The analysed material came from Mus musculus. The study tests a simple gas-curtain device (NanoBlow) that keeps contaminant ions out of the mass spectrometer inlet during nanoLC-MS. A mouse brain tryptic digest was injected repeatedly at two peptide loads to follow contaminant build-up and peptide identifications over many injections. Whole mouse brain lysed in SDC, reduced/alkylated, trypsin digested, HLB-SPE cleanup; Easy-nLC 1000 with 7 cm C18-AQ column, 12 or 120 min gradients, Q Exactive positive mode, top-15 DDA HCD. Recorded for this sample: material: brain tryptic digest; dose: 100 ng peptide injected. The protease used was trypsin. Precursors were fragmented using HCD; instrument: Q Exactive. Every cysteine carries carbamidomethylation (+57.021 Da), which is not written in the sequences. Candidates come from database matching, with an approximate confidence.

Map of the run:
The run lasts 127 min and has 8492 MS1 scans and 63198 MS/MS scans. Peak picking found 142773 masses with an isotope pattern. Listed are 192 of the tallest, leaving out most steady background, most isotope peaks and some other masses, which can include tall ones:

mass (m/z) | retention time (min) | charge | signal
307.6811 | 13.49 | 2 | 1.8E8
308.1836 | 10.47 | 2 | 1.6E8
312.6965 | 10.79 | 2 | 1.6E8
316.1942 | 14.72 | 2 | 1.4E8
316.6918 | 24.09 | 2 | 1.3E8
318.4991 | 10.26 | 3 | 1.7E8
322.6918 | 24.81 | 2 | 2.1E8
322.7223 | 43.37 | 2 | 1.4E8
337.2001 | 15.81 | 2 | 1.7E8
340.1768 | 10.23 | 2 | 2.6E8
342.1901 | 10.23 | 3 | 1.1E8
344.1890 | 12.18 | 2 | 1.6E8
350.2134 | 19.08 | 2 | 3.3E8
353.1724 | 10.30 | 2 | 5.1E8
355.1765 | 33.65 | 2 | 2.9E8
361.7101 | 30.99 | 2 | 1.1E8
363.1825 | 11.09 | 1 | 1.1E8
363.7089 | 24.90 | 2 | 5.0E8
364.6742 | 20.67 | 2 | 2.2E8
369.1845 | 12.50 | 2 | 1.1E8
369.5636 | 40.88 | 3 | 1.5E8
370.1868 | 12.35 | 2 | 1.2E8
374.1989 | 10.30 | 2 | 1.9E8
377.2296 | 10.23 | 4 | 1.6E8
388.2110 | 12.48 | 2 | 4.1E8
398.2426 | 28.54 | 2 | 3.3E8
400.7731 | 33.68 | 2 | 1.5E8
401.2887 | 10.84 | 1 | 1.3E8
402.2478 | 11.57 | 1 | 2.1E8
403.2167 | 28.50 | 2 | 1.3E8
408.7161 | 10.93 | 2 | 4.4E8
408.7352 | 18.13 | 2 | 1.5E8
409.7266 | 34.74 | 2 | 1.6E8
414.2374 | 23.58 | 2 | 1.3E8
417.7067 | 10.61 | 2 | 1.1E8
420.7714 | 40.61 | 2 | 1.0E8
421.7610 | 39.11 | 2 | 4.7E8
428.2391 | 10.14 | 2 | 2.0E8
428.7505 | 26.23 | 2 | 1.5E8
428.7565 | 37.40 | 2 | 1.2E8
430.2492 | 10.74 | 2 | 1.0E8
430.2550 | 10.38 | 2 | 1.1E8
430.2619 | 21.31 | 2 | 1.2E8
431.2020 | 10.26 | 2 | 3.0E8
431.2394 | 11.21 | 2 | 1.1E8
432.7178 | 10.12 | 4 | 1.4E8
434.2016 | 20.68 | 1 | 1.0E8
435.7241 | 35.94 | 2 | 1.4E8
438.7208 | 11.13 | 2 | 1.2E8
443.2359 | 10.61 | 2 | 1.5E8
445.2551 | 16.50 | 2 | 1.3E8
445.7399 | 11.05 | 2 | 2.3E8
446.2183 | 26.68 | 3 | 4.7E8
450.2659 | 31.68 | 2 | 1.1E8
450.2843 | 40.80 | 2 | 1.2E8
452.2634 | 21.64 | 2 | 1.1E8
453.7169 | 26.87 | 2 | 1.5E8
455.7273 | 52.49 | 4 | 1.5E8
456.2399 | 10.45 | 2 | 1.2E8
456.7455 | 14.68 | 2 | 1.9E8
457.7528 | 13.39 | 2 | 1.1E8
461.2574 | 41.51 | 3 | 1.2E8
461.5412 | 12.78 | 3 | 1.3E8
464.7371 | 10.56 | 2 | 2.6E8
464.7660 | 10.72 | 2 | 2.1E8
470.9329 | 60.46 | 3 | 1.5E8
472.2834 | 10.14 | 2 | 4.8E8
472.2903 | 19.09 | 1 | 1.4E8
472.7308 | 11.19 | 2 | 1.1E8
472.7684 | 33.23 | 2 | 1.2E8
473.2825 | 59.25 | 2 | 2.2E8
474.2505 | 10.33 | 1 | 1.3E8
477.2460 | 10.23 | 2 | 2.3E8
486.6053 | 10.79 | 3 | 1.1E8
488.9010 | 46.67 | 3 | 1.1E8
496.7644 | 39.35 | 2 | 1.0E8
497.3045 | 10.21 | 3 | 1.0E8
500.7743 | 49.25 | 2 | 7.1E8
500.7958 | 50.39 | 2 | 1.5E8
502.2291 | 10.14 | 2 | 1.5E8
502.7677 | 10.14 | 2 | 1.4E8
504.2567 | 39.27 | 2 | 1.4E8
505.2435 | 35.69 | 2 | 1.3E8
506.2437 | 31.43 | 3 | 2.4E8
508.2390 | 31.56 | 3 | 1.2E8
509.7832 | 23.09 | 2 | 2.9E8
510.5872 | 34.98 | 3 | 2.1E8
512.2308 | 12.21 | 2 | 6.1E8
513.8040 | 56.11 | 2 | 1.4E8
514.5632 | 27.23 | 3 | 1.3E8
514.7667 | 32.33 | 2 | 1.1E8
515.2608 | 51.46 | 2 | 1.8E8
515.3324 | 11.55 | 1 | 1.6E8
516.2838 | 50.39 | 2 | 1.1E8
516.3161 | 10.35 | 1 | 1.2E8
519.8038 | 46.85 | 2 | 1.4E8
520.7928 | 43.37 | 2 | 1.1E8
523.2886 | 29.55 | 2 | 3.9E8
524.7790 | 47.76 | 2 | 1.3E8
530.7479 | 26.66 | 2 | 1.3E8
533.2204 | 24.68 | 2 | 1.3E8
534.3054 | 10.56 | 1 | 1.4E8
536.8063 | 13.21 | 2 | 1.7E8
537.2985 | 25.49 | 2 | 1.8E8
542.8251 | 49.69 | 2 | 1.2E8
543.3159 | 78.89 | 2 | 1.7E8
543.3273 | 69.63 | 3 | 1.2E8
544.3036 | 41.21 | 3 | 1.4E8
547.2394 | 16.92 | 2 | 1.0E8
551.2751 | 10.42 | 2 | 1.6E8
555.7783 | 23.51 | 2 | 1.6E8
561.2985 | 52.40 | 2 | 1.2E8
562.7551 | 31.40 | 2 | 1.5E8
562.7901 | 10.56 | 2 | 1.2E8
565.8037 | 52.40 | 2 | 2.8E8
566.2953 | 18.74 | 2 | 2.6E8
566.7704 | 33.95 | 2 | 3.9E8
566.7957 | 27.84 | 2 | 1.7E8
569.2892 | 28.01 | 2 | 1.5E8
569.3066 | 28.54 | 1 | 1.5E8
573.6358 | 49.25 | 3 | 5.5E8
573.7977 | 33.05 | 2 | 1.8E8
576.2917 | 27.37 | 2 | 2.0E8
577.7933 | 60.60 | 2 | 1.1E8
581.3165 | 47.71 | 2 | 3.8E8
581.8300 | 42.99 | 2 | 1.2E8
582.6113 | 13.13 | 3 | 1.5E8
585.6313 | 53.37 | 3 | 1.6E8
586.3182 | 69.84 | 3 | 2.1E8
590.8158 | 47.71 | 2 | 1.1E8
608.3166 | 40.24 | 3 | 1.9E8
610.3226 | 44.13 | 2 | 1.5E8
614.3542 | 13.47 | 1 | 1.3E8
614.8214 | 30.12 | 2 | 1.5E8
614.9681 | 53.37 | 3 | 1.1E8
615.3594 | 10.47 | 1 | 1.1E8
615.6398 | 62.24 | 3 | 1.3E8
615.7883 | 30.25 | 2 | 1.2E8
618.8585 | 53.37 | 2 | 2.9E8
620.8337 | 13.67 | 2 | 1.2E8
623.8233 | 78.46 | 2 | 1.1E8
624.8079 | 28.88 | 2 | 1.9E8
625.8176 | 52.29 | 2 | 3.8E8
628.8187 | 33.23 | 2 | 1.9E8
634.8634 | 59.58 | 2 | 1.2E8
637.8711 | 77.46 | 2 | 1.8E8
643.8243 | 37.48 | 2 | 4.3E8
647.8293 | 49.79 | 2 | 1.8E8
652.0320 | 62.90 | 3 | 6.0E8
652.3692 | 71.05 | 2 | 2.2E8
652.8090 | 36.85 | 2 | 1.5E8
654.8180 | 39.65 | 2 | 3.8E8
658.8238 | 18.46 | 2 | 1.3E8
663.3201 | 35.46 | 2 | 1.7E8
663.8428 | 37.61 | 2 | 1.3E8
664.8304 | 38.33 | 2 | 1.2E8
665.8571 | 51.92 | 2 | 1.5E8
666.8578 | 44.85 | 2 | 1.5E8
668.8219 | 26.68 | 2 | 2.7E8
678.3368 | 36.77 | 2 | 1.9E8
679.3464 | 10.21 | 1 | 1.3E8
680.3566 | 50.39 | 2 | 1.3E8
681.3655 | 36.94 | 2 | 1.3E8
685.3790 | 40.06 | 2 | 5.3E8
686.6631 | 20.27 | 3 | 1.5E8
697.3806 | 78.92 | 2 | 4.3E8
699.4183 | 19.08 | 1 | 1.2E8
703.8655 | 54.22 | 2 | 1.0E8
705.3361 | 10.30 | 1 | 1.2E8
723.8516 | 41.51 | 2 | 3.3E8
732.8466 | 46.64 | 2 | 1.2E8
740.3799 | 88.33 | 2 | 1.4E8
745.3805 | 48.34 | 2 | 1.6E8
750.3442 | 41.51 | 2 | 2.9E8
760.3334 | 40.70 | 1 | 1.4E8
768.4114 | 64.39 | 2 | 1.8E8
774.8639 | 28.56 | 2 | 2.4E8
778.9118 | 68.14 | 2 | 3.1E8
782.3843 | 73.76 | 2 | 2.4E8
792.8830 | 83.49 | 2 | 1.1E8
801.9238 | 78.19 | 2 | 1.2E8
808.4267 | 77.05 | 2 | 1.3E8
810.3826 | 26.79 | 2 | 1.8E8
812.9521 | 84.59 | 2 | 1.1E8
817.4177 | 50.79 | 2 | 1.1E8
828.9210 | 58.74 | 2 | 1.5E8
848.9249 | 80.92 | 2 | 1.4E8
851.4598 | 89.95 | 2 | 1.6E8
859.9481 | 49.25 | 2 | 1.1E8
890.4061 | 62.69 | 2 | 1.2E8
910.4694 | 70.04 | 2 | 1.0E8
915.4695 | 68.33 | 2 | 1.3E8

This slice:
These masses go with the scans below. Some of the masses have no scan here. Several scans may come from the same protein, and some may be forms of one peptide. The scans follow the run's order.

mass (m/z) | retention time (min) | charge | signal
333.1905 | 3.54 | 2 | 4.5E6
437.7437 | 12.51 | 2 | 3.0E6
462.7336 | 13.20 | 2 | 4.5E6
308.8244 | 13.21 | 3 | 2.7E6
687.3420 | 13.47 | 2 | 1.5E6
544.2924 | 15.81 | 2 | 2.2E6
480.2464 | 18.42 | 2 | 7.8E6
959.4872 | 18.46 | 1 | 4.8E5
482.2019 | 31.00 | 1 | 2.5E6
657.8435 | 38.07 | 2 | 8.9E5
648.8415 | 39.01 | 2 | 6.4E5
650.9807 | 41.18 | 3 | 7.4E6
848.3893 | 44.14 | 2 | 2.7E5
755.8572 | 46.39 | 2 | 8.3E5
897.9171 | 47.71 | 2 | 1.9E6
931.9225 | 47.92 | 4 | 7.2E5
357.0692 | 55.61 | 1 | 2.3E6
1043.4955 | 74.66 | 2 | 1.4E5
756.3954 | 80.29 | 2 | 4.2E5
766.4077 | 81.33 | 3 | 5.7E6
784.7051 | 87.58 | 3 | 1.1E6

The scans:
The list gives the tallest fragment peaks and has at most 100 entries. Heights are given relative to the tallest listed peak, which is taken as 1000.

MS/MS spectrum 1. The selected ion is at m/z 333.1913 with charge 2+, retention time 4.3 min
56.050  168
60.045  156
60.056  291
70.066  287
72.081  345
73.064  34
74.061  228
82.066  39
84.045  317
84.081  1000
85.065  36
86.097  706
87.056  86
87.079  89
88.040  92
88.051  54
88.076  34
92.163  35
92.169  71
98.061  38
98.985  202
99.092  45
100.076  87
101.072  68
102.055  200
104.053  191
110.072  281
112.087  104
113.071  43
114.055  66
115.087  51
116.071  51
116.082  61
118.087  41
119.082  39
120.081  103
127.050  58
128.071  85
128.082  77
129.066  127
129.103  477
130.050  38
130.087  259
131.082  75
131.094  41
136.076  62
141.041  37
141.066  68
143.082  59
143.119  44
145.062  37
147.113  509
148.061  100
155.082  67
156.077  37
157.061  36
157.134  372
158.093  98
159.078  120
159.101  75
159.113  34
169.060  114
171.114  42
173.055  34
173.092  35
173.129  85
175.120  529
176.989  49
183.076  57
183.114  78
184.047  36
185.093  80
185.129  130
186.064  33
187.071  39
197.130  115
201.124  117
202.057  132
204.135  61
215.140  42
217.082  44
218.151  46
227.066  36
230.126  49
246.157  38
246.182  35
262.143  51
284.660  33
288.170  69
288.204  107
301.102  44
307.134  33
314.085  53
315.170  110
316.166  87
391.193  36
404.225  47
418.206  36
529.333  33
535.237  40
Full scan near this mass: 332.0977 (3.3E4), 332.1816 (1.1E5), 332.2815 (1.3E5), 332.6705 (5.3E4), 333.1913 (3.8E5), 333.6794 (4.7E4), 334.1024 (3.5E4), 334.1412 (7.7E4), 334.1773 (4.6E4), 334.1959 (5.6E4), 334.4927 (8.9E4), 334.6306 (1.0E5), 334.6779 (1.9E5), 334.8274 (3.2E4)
What it could be: unknown

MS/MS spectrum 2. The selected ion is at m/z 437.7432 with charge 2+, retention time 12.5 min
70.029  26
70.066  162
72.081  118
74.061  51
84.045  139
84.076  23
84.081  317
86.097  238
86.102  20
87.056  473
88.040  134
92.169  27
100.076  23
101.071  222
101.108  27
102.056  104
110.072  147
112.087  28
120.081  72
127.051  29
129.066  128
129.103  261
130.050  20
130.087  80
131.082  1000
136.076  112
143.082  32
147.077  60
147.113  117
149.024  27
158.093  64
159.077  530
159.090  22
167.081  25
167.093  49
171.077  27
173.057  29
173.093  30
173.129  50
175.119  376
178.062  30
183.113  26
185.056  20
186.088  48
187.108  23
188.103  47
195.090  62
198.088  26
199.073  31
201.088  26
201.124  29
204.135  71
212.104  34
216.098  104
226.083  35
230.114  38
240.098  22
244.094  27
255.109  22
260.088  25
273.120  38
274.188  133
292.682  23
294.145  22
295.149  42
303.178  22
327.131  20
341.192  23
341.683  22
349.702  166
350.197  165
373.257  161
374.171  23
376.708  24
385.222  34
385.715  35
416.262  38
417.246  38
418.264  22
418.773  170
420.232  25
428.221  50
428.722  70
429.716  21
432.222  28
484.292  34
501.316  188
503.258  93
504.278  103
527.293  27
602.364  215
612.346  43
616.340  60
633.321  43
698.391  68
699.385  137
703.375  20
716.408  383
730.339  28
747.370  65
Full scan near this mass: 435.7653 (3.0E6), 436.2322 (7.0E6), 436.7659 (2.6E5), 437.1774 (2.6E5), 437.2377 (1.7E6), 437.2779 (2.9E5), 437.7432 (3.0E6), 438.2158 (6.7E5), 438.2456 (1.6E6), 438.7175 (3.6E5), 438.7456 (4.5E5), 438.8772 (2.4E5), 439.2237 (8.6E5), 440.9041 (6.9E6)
What it could be:
1. SANTQVVR [firm]
Fragment matches: {"72.081": "immonium V", "74.061": "immonium T", "84.045": "immonium Q-NH3", "87.056": "immonium N", "101.071": "immonium Q", "112.087": "immonium R-NH3", "131.082": "a2", "158.093": "y1-NH3", "159.077": "b2", "175.119": "y1", "186.088": "int(AN)", "188.103": "int(NT-CO)", "198.088": "int(NT-H2O)", "212.104": "int(TQ-H2O)", "216.098": "int(NT)", "230.114": "int(TQ)", "255.109": "b3-H2O", "273.120": "b3", "274.188": "y2", "292.682": "y5-H2O^2", "349.702": "y6-H2O^2", "350.197": "y6-NH3^2", "373.257": "y3", "374.171": "b4", "385.222": "y7-H2O^2", "385.715": "y7-NH3^2", "484.292": "y4-NH3", "501.316": "y4", "602.364": "y5", "698.391": "y6-H2O", "699.385": "y6-NH3", "716.408": "y6"}
Apparently also in the isolation window: GANESLER (2+, m/z 438.22): b2 129.066, y3 417.246, y4 504.278, y5 633.321, y6 747.370

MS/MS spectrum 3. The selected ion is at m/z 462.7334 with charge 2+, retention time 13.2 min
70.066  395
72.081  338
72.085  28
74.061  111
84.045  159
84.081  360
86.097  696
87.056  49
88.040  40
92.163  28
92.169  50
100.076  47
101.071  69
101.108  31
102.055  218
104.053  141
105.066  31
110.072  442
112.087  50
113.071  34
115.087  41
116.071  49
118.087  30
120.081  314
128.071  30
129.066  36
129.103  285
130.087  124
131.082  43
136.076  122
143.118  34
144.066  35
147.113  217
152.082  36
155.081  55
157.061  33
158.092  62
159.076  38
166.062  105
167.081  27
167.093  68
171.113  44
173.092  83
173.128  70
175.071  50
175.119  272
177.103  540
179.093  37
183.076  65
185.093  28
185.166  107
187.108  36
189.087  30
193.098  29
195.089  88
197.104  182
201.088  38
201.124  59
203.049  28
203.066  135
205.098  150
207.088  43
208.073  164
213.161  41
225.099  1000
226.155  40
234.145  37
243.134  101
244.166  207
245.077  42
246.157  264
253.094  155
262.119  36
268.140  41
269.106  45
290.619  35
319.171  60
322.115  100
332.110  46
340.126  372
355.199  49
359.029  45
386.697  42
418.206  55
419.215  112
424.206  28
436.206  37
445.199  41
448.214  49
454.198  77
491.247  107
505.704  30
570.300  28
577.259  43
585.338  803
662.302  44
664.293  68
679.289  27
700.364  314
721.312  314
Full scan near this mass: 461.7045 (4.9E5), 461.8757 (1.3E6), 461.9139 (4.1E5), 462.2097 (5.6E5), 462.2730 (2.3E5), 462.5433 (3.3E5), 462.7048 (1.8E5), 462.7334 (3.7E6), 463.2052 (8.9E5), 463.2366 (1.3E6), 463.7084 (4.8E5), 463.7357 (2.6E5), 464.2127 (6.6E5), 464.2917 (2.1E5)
What it could be:
1. SHDPIEAR [firm]
Fragment matches: {"70.066": "immonium P", "84.045": "immonium E-H2O", "86.097": "immonium L/I", "88.040": "immonium D", "102.055": "immonium E", "110.072": "immonium H", "112.087": "immonium R-NH3", "158.092": "y1-NH3", "173.092": "int(EA-CO)", "175.119": "y1", "183.076": "int(EA-H2O)", "197.104": "a2", "201.088": "int(EA)", "207.088": "b2-H2O", "225.099": "b2", "243.134": "int(IE)", "246.157": "y2", "253.094": "int(HD)", "322.115": "b3-H2O", "340.126": "b3", "419.215": "y7^2", "585.338": "y5", "700.364": "y6"}

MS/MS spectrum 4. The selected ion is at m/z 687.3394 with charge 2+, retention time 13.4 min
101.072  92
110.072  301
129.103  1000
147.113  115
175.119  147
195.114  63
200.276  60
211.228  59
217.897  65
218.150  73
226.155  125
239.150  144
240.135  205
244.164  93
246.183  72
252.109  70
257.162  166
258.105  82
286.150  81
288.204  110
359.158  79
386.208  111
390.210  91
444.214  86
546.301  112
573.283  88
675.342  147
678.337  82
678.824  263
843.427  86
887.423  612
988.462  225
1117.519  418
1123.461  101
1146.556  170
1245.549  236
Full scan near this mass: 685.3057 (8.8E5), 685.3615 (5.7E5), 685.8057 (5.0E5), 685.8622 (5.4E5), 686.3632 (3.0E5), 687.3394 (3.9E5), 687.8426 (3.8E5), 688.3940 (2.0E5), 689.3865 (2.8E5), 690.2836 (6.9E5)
What it could be:
1. KQETPDEVGSQR [firm]
Fragment matches: {"101.072": "immonium Q", "175.119": "y1", "239.150": "b2-H2O", "240.135": "b2-NH3", "257.162": "b2", "286.150": "y2-NH3", "359.158": "int(QET)", "386.208": "b3", "390.210": "y3", "444.214": "y8^2", "546.301": "y5", "675.342": "y6", "678.337": "prec-H2O^2", "678.824": "prec-NH3^2", "887.423": "y8", "988.462": "y9", "1117.519": "y10"}

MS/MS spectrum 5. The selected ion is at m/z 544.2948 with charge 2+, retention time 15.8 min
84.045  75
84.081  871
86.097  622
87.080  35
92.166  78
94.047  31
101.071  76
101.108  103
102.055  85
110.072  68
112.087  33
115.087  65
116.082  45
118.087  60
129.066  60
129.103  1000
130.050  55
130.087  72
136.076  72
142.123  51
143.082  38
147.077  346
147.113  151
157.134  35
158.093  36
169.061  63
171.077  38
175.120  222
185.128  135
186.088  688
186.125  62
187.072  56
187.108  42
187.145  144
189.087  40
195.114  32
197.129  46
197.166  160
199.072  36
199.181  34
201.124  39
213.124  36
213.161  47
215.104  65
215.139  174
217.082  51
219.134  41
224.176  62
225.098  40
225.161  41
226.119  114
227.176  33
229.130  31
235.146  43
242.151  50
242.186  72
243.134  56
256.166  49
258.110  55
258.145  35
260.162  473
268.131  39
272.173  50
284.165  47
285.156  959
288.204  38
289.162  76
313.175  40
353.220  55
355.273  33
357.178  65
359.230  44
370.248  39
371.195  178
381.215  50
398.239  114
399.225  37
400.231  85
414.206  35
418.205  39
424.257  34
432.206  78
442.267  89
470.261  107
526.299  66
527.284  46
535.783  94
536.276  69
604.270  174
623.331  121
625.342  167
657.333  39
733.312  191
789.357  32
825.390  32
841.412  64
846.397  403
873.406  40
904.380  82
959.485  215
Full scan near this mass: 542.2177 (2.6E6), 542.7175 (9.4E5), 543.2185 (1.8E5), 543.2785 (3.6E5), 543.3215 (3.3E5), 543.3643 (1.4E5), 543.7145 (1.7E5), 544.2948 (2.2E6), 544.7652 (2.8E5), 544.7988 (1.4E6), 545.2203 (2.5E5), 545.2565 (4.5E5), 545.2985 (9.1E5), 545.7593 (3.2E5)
What it could be:
1. KLLEGEENR [firm]
Fragment matches: {"84.045": "immonium E-H2O", "84.081": "immonium K-NH3", "86.097": "immonium L/I", "101.108": "a1", "102.055": "immonium E", "112.087": "immonium R-NH3", "158.093": "y1-NH3", "175.120": "y1", "224.176": "b2-H2O", "225.161": "b2-NH3", "242.186": "b2", "289.162": "y2", "355.273": "b3", "418.205": "y3", "535.783": "prec-NH3^2", "604.270": "y5", "733.312": "y6", "846.397": "y7", "959.485": "y8"}

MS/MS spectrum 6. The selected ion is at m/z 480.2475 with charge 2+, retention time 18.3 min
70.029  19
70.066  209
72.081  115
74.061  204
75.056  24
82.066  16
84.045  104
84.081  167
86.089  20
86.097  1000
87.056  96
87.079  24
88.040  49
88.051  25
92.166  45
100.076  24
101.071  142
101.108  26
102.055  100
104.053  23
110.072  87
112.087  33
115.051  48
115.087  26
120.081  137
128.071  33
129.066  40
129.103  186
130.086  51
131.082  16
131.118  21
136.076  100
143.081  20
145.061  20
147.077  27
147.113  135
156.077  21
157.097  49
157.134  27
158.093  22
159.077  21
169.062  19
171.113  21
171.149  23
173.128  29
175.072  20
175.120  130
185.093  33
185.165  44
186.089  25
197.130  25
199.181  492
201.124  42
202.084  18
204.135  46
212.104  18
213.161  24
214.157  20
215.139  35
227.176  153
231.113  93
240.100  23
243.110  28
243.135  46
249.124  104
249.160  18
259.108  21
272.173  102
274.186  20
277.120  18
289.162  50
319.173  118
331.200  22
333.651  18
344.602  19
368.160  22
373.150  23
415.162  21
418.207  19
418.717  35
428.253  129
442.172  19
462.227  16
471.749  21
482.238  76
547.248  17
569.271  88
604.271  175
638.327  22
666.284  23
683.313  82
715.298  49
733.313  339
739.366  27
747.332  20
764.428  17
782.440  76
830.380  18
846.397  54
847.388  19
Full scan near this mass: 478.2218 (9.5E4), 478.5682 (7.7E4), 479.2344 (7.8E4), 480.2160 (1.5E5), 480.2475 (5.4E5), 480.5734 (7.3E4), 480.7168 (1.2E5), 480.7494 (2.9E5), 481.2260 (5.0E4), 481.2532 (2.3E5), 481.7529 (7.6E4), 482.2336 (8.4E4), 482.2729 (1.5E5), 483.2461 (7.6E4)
Relative to scan 5, the neutral mass is about 128.09 Da lighter. The peaks in common include that scan's y1, y2, y3, y5, y6 and y7. Shifted by that mass: scan 5's b3 to 227.176 (b2 here).
What it could be:
1. LLEGEENR [firm]
Fragment matches: {"84.045": "immonium E-H2O", "86.097": "immonium L/I", "87.056": "immonium N", "102.055": "immonium E", "112.087": "immonium R-NH3", "158.093": "y1-NH3", "175.120": "y1", "199.181": "a2", "227.176": "b2", "289.162": "y2", "418.207": "y3", "547.248": "y4", "604.271": "y5", "715.298": "y6-H2O", "733.313": "y6", "846.397": "y7"}

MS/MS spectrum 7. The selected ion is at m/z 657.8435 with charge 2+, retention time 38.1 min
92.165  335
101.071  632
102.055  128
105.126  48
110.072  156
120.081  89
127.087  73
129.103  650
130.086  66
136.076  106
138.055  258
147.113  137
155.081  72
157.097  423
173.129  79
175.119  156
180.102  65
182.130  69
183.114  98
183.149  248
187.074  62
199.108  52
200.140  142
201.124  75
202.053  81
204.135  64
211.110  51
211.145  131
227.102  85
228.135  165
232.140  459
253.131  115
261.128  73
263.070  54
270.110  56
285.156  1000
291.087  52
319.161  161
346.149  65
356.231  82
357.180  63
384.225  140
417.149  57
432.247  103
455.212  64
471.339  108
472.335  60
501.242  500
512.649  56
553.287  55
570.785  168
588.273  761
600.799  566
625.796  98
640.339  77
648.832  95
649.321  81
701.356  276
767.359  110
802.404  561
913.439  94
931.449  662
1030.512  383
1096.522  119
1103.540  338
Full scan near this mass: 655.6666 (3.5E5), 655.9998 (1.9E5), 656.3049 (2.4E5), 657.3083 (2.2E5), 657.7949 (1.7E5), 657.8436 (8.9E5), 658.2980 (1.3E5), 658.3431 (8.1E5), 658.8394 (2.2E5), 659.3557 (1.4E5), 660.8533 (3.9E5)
What it could be:
1. GVQVETISPGDGR [firm]
Fragment matches: {"101.071": "immonium Q", "102.055": "immonium E", "127.087": "int(PG-CO)", "129.103": "a2", "155.081": "int(PG)", "157.097": "b2", "173.129": "int(IS-CO)", "175.119": "y1", "183.114": "int(IS-H2O)", "200.140": "int(VQ-CO)", "201.124": "int(IS)", "228.135": "int(VQ)", "232.140": "y2", "270.110": "int(PGD)", "285.156": "b3", "356.231": "a4", "384.225": "b4", "501.242": "y5", "570.785": "y11-H2O^2", "588.273": "y6", "648.832": "prec-H2O^2", "649.321": "prec-NH3^2", "701.356": "y7", "802.404": "y8", "913.439": "y9-H2O", "931.449": "y9", "1030.512": "y10"}

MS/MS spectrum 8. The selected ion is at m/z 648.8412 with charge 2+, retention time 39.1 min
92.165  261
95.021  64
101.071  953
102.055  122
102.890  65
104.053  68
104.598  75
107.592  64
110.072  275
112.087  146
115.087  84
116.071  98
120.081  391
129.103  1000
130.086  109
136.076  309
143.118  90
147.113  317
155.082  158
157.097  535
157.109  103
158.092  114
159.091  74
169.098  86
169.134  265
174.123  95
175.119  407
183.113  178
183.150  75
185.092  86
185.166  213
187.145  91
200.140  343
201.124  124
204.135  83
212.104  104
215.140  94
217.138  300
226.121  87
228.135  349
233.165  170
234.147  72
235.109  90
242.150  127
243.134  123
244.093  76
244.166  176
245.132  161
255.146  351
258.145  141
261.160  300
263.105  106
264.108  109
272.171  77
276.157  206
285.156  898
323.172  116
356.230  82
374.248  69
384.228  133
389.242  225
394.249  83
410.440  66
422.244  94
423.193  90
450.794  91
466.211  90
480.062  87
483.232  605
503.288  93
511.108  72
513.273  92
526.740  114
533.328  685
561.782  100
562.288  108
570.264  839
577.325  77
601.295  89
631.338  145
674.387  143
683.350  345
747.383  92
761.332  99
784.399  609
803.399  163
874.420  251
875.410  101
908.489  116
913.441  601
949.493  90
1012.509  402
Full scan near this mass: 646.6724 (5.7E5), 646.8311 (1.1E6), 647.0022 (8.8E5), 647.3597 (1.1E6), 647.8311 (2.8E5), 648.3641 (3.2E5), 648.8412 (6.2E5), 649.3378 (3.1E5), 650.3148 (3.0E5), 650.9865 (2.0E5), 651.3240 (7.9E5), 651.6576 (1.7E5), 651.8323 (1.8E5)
Against scan 7, the neutral mass is about 18.00 Da lighter. Shared peaks include scan 7's b2, b3, b4 and y1. Moved by the same mass: scan 7's y5 to 483.232, y6 to 570.264, y7 to 683.350, y8 to 784.399, y9 to 913.441.
What it could be:
1. GVQVETISPGD(-18.01)GR [good]
Fragment matches: {"101.071": "immonium Q", "102.055": "immonium E", "112.087": "immonium R-NH3", "129.103": "a2", "157.097": "b2", "157.109": "y1-H2O", "158.092": "y1-NH3", "175.119": "y1", "285.156": "b3", "356.230": "a4", "384.228": "b4", "466.211": "y5-NH3", "483.232": "y5", "513.273": "b5", "561.782": "y11-H2O^2", "562.288": "y11-H2O^2 13C", "570.264": "y6", "683.350": "y7", "784.399": "y8", "913.441": "y9", "1012.509": "y10"}

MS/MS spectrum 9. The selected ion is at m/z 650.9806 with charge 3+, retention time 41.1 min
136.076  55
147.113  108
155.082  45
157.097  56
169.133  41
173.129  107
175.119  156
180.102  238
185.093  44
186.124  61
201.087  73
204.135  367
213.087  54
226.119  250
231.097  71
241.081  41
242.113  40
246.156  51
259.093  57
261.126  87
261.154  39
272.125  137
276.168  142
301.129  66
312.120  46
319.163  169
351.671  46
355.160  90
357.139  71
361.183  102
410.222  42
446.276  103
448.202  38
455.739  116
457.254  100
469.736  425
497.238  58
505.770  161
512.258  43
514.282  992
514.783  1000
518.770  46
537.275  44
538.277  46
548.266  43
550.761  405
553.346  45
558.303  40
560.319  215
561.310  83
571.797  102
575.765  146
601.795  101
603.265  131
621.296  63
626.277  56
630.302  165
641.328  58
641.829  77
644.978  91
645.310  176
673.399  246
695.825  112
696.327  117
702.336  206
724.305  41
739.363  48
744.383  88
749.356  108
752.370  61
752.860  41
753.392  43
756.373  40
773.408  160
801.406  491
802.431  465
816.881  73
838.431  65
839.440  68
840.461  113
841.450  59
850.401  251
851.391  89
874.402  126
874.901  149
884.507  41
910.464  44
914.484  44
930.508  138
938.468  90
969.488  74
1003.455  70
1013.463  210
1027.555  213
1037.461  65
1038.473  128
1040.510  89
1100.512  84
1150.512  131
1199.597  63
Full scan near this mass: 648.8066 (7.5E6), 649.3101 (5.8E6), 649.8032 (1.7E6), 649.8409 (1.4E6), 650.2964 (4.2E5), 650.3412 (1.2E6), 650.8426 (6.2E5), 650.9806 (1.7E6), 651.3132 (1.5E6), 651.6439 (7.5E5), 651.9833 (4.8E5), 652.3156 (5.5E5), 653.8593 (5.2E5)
What it could be:
1. RGQTCVVHYTGMLEDGK [firm]
Fragment matches: {"136.076": "immonium Y", "147.113": "y1", "186.124": "y2-H2O", "204.135": "y2", "319.163": "y3", "351.671": "b6^2", "448.202": "y4", "469.736": "b8^2", "575.765": "y10^2", "601.795": "b10^2", "603.265": "b5", "621.296": "b11-H2O^2", "630.302": "b11^2", "644.978": "prec-H2O^3", "645.310": "prec-NH3^3", "695.825": "b12^2", "696.327": "b12^2 13C", "702.336": "b6", "749.356": "y7", "752.370": "b13^2", "773.408": "a7", "801.406": "b7", "816.881": "b14^2", "850.401": "y8", "874.402": "b15^2", "874.901": "b15^2 13C", "910.464": "a8", "938.468": "b8", "1013.463": "y9", "1150.512": "y10"}

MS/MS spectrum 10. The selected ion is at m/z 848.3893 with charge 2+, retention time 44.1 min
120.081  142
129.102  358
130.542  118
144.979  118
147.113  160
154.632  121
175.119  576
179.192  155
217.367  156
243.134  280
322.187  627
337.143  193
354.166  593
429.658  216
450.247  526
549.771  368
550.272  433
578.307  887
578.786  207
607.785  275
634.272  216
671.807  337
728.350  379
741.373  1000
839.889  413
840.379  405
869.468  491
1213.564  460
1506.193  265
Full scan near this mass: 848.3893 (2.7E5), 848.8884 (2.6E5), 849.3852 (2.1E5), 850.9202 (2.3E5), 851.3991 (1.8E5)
What it could be:
1. (-17.03)-QELEDNDKYQQFR [firm]
Fragment matches: {"120.081": "immonium F", "175.119": "y1", "243.134": "int(EL)", "322.187": "y2", "337.143": "b3-NH3", "354.166": "b3", "450.247": "y3", "549.771": "y8^2", "550.272": "y8^2 13C", "578.307": "y4", "671.807": "y10^2", "728.350": "y11^2", "741.373": "y5", "869.468": "y6", "1213.564": "y9"}

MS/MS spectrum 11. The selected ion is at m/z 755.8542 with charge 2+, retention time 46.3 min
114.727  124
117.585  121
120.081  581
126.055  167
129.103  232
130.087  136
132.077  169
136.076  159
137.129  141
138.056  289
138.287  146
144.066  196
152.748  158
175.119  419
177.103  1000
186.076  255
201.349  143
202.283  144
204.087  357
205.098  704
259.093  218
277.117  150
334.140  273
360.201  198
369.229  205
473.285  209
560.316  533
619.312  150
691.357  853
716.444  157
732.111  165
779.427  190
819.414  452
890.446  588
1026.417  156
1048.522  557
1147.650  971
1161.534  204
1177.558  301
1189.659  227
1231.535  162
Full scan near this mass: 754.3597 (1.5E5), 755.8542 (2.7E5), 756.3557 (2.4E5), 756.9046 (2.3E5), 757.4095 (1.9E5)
What it could be:
1. GFEEGTAQMSLGQR [firm]
Fragment matches: {"120.081": "immonium F", "175.119": "y1", "177.103": "a2", "205.098": "b2", "259.093": "int(EE)", "277.117": "int(FE)", "334.140": "b3", "360.201": "y3", "473.285": "y4", "560.316": "y5", "691.357": "y6", "819.414": "y7", "890.446": "y8", "1048.522": "y10", "1177.558": "y11"}

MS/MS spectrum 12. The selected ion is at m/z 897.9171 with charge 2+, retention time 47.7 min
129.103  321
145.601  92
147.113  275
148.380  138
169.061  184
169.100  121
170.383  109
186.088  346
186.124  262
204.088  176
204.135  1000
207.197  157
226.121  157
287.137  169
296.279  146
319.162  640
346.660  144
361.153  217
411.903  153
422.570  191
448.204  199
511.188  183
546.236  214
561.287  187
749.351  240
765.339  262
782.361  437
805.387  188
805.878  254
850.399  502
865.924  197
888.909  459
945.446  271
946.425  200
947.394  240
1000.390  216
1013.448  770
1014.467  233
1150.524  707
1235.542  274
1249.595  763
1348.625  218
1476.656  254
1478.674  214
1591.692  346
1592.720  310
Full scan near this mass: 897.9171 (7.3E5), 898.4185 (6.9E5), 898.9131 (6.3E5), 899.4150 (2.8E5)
Compared with scan 9, the neutral mass is about 156.10 Da lighter. The peaks in common include scan 9's y1, y2, y3, y4, y7, y8 and y10. Moved by the same mass: scan 9's b6 to 546.236 (b5 here), b8 to 782.361 (b7 here).
What it could be:
1. GQTCVVHYTGMLEDGK [firm]
Fragment matches: {"129.103": "y1-H2O", "147.113": "y1", "169.061": "b2-NH3", "186.088": "b2", "186.124": "y2-H2O", "204.135": "y2", "287.137": "b3", "319.162": "y3", "361.153": "int(TCV)", "448.204": "y4", "546.236": "b5", "561.287": "y5", "749.351": "y7", "765.339": "b7-NH3", "782.361": "b7", "850.399": "y8", "888.909": "prec-H2O^2", "1150.524": "y10", "1249.595": "y11", "1476.656": "b13", "1591.692": "b14", "1592.720": "y14-NH3"}

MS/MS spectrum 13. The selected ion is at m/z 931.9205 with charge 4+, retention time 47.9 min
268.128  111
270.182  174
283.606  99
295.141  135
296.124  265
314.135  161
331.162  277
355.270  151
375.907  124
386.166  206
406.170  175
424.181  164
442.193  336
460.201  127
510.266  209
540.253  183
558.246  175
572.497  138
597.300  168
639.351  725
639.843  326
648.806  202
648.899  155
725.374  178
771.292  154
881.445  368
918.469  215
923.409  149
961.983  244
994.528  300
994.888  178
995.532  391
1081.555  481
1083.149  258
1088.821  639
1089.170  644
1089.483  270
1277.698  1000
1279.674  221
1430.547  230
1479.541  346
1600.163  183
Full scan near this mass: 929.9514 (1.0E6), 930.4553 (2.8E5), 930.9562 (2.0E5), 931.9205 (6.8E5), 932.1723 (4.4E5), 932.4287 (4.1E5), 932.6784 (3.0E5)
What it could be:
1. ETTQPETCDGHGCETVSPSN(+0.98)SATPVSLGVQSPEHK [fair]
Fragment matches: {"270.182": "int(LGV)", "314.135": "b3-H2O", "331.162": "int(TTQ)", "442.193": "b4-H2O", "460.201": "b4", "510.266": "y4", "597.300": "y5", "639.351": "y12^2", "881.445": "y8", "918.469": "y18^2", "961.983": "y19^2", "994.528": "y9", "1081.555": "y10", "1089.170": "y31^3", "1277.698": "y12"}

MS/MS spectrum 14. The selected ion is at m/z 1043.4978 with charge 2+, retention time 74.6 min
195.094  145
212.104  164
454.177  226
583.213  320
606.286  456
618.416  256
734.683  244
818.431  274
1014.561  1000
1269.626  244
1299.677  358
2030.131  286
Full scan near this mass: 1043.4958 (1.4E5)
What it could be:
1. (-17.03)-QMAGTEGEGEVPVLVTSENR [tentative]
Fragment matches: {"454.177": "b5-H2O", "583.213": "b6-H2O", "606.286": "y5", "818.431": "y7", "1014.561": "y9", "1299.677": "y12"}

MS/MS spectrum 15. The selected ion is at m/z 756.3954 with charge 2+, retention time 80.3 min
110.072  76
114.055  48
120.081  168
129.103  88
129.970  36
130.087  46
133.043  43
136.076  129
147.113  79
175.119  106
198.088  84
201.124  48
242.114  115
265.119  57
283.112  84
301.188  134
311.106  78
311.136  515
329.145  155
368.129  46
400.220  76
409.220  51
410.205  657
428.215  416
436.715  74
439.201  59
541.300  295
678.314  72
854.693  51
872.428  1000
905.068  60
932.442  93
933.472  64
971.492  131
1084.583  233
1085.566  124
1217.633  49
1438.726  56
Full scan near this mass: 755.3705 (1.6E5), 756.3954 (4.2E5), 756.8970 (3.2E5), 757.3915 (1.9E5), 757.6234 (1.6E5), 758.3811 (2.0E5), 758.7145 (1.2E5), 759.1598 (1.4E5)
What it could be:
1. (+42.01)-AQSVLVPPGPDSFR [firm]
Fragment matches: {"114.055": "b1", "120.081": "immonium F", "175.119": "y1", "242.114": "b2", "311.136": "b3-H2O", "329.145": "b3", "400.220": "a4", "409.220": "y3", "410.205": "b4-H2O", "428.215": "b4", "436.715": "y8^2", "541.300": "b5", "678.314": "y6", "872.428": "y8", "971.492": "y9", "1084.583": "y10", "1085.566": "b11-H2O"}

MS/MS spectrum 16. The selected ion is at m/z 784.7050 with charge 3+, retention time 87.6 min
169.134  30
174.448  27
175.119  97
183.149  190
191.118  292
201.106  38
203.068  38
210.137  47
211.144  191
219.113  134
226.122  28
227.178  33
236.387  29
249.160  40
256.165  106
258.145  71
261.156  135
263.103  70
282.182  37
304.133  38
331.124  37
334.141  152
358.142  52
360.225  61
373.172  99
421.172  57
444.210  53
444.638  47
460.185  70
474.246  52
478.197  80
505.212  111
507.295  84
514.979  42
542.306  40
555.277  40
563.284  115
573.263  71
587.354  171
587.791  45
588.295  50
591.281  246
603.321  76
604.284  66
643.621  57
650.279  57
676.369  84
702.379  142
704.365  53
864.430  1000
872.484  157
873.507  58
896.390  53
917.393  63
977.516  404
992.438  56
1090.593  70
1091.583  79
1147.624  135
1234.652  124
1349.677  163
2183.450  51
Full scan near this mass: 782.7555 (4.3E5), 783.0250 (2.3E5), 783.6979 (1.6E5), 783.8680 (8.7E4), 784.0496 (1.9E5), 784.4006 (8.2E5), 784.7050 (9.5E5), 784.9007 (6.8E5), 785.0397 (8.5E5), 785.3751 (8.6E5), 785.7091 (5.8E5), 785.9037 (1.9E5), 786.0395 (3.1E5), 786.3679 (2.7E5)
What it could be: no confident match

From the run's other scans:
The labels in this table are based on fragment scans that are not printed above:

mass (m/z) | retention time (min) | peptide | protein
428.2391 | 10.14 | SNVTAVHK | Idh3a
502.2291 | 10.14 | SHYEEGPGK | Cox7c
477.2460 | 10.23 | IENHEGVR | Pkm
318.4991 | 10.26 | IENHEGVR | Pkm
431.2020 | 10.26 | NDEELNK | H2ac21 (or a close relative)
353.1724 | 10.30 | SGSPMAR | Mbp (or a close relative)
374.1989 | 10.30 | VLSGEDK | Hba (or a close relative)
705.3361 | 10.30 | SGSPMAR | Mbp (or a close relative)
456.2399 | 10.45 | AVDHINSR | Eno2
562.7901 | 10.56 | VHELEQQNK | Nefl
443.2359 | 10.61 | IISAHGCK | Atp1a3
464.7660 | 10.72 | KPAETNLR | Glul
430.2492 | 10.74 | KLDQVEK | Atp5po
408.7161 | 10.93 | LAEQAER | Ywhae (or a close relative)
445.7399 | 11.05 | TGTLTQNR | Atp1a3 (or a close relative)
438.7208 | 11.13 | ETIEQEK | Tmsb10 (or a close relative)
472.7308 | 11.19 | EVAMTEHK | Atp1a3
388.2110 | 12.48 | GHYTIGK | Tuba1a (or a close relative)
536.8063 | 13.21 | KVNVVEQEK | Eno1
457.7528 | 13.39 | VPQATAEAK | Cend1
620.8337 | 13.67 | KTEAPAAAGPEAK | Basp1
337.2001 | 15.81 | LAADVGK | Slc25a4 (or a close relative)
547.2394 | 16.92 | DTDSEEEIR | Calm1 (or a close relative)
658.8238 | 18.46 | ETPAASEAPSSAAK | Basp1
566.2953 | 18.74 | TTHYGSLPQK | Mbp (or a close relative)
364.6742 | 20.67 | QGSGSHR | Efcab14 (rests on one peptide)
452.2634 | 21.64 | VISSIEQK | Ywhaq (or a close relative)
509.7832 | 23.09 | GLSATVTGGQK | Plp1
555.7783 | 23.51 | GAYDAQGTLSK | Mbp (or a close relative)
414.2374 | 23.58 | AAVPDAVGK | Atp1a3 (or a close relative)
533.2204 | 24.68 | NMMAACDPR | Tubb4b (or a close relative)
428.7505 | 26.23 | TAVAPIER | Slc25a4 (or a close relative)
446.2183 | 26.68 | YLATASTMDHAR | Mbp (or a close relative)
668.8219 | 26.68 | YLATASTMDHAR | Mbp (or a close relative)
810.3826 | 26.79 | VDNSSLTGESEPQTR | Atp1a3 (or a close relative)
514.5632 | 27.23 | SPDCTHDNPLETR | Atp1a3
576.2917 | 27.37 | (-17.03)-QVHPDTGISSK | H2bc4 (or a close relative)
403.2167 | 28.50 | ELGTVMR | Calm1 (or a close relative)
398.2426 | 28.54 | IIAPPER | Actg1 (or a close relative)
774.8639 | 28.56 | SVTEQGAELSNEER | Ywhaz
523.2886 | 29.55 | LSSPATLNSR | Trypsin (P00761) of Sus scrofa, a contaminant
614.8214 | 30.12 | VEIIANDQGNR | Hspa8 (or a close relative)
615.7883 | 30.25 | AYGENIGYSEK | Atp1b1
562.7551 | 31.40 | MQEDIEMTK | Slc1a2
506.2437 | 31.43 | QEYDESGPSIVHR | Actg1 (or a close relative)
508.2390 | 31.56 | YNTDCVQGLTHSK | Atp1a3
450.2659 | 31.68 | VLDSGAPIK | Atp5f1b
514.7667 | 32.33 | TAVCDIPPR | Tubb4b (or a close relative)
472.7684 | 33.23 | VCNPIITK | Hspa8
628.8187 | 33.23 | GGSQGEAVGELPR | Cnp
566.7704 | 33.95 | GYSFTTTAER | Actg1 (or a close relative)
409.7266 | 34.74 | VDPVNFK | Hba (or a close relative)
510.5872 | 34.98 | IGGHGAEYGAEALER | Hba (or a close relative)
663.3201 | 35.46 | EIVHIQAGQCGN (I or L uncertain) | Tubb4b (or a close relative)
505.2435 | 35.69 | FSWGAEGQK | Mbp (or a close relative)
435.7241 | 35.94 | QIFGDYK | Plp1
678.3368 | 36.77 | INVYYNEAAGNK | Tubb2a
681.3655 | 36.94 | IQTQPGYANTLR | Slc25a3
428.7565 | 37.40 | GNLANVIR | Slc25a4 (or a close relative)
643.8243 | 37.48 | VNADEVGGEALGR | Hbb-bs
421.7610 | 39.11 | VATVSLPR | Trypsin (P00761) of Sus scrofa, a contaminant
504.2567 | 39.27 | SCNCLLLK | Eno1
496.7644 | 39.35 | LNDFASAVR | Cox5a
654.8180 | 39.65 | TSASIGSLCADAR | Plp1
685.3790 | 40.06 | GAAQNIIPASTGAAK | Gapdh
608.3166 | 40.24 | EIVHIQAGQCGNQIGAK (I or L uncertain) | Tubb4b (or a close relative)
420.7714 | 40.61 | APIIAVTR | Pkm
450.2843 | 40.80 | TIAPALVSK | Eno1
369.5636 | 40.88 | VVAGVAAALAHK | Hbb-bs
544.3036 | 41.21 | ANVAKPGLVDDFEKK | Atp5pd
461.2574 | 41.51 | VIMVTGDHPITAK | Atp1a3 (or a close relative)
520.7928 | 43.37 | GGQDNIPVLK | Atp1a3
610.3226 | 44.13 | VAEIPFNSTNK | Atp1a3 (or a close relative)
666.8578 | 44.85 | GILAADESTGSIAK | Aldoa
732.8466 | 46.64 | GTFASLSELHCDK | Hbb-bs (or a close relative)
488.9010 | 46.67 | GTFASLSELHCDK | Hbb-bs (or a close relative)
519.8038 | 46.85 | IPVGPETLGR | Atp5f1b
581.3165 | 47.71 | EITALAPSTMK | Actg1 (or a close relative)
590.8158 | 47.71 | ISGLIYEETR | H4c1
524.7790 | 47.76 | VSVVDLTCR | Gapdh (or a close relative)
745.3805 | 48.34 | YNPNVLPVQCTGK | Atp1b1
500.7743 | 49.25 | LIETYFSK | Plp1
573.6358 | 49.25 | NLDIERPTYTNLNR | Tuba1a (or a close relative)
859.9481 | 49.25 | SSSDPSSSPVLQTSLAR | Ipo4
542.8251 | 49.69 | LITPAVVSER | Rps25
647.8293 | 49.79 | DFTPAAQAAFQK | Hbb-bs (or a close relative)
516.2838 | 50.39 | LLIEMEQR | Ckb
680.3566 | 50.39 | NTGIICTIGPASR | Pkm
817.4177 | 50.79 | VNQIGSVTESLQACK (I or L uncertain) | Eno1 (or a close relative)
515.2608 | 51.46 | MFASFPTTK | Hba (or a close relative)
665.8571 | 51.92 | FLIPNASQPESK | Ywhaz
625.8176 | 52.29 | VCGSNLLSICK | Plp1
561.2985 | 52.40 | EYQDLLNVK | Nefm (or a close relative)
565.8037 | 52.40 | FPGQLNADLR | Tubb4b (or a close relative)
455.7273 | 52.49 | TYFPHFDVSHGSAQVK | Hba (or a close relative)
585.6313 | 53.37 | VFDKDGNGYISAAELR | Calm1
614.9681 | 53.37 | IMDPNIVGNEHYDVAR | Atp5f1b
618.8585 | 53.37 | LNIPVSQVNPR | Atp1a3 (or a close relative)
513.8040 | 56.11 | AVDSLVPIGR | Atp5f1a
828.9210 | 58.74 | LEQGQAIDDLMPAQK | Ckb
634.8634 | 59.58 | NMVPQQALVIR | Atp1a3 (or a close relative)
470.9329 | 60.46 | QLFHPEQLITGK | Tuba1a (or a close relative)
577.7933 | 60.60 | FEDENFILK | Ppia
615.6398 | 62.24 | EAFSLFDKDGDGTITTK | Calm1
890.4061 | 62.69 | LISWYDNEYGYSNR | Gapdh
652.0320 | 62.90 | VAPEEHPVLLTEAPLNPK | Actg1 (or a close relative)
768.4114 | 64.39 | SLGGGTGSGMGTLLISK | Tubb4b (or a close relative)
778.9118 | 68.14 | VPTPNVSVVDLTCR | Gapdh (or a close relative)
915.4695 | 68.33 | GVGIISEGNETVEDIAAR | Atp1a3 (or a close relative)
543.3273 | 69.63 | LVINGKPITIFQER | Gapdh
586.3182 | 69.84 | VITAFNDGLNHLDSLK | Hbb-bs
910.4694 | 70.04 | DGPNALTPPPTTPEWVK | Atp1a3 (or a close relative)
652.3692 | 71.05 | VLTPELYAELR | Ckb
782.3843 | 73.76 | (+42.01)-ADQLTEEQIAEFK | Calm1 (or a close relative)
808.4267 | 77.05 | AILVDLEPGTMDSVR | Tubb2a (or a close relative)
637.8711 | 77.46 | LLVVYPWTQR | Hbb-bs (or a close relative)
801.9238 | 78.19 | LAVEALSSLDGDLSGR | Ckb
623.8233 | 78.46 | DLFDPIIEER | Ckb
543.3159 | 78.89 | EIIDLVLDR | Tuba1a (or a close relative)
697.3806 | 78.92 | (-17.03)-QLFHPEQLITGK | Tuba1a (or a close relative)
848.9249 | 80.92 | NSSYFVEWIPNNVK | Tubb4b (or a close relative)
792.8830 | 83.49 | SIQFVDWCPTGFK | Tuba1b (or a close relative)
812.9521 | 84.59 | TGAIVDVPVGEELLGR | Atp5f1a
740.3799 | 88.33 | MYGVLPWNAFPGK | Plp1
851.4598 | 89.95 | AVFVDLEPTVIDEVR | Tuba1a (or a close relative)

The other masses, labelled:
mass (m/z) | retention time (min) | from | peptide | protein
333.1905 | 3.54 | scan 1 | unknown | -
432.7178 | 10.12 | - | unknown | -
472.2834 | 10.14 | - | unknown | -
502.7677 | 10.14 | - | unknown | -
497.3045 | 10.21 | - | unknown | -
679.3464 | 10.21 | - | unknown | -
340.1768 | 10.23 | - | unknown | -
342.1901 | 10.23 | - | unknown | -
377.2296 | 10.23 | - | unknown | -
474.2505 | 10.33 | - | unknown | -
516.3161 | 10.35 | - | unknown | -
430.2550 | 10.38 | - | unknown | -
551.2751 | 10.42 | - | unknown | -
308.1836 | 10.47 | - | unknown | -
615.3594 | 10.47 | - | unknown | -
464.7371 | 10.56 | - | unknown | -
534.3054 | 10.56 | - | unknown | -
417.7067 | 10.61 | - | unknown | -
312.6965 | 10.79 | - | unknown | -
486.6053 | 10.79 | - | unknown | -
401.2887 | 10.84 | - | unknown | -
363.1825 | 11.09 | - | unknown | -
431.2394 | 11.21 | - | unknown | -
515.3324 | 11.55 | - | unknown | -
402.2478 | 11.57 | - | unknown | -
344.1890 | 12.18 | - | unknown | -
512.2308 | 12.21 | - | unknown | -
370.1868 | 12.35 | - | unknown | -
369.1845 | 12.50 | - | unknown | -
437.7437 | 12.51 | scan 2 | SANTQVVR | Arhgap1
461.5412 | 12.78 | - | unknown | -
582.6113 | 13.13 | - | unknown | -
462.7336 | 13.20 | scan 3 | SHDPIEAR | Ank2
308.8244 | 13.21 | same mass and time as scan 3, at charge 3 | SHDPIEAR | Ank2
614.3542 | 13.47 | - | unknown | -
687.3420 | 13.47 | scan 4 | KQETPDEVGSQR | Prkce
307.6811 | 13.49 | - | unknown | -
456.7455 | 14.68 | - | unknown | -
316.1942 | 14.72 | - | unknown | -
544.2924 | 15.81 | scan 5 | KLLEGEENR | Gfap (or a close relative)
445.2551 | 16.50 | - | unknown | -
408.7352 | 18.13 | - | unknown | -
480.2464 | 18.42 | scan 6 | LLEGEENR | Gfap (or a close relative)
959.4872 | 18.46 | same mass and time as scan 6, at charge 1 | LLEGEENR | Gfap (or a close relative)
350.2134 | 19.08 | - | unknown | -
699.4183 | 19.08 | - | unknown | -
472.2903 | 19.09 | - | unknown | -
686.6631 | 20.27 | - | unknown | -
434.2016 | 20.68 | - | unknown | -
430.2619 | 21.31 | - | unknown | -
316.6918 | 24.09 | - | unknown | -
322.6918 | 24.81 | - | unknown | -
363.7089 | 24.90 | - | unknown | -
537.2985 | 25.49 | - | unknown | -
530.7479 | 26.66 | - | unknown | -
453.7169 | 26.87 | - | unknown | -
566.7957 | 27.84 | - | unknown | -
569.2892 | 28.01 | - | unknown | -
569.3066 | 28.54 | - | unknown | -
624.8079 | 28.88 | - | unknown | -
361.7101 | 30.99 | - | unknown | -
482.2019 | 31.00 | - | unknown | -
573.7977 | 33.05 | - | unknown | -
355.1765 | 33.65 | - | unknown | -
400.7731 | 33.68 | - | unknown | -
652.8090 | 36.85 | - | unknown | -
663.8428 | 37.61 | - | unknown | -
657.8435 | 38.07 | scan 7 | GVQVETISPGDGR | Fkbp1a
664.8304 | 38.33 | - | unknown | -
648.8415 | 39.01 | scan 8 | GVQVETISPGD(-18.01)GR | Fkbp1a
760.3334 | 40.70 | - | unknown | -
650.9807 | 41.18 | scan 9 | RGQTCVVHYTGMLEDGK | Fkbp1a
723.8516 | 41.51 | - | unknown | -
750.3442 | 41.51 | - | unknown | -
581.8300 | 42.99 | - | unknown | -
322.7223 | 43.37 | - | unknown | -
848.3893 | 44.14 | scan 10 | (-17.03)-QELEDNDKYQQFR | Ank2
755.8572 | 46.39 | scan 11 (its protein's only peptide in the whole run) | GFEEGTAQMSLGQR | Fkbp1b (rests on one peptide)
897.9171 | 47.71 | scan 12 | GQTCVVHYTGMLEDGK | Fkbp1a
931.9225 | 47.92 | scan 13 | ETTQPETCDGHGCETVSPSN(+0.98)SATPVSLGVQSPEHK (uncertain) | Ank2, if the peptide is right
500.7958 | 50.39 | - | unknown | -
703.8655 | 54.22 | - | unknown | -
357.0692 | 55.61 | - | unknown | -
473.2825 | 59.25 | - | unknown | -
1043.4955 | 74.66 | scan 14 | (-17.03)-QMAGTEGEGEVPVLVTSENR (uncertain) | Ank2, if the peptide is right
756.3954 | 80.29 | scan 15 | (+42.01)-AQSVLVPPGPDSFR | Scn2a
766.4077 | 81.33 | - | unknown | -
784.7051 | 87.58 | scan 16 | unknown | -

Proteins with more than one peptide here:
- Scans 3 and 10: 2 peptides of Ankyrin-2 (Ank2, Q8C8R3). These scans cover residues 1303-1310 and 2105-2117 of its 3898 residues. Scans 13 and 14 may belong here too.
- Scans 5 and 6: 2 peptides of Glial fibrillary acidic protein (Gfap, P03995). These scans cover residues 365-373 of its 430 residues. Each could also come from a close relative.
- Scans 7, 8, 9 and 12: 3 peptides of Peptidyl-prolyl cis-trans isomerase FKBP1A (Fkbp1a, P26883). These scans cover residues 2-14 and 19-35 of its 108 residues.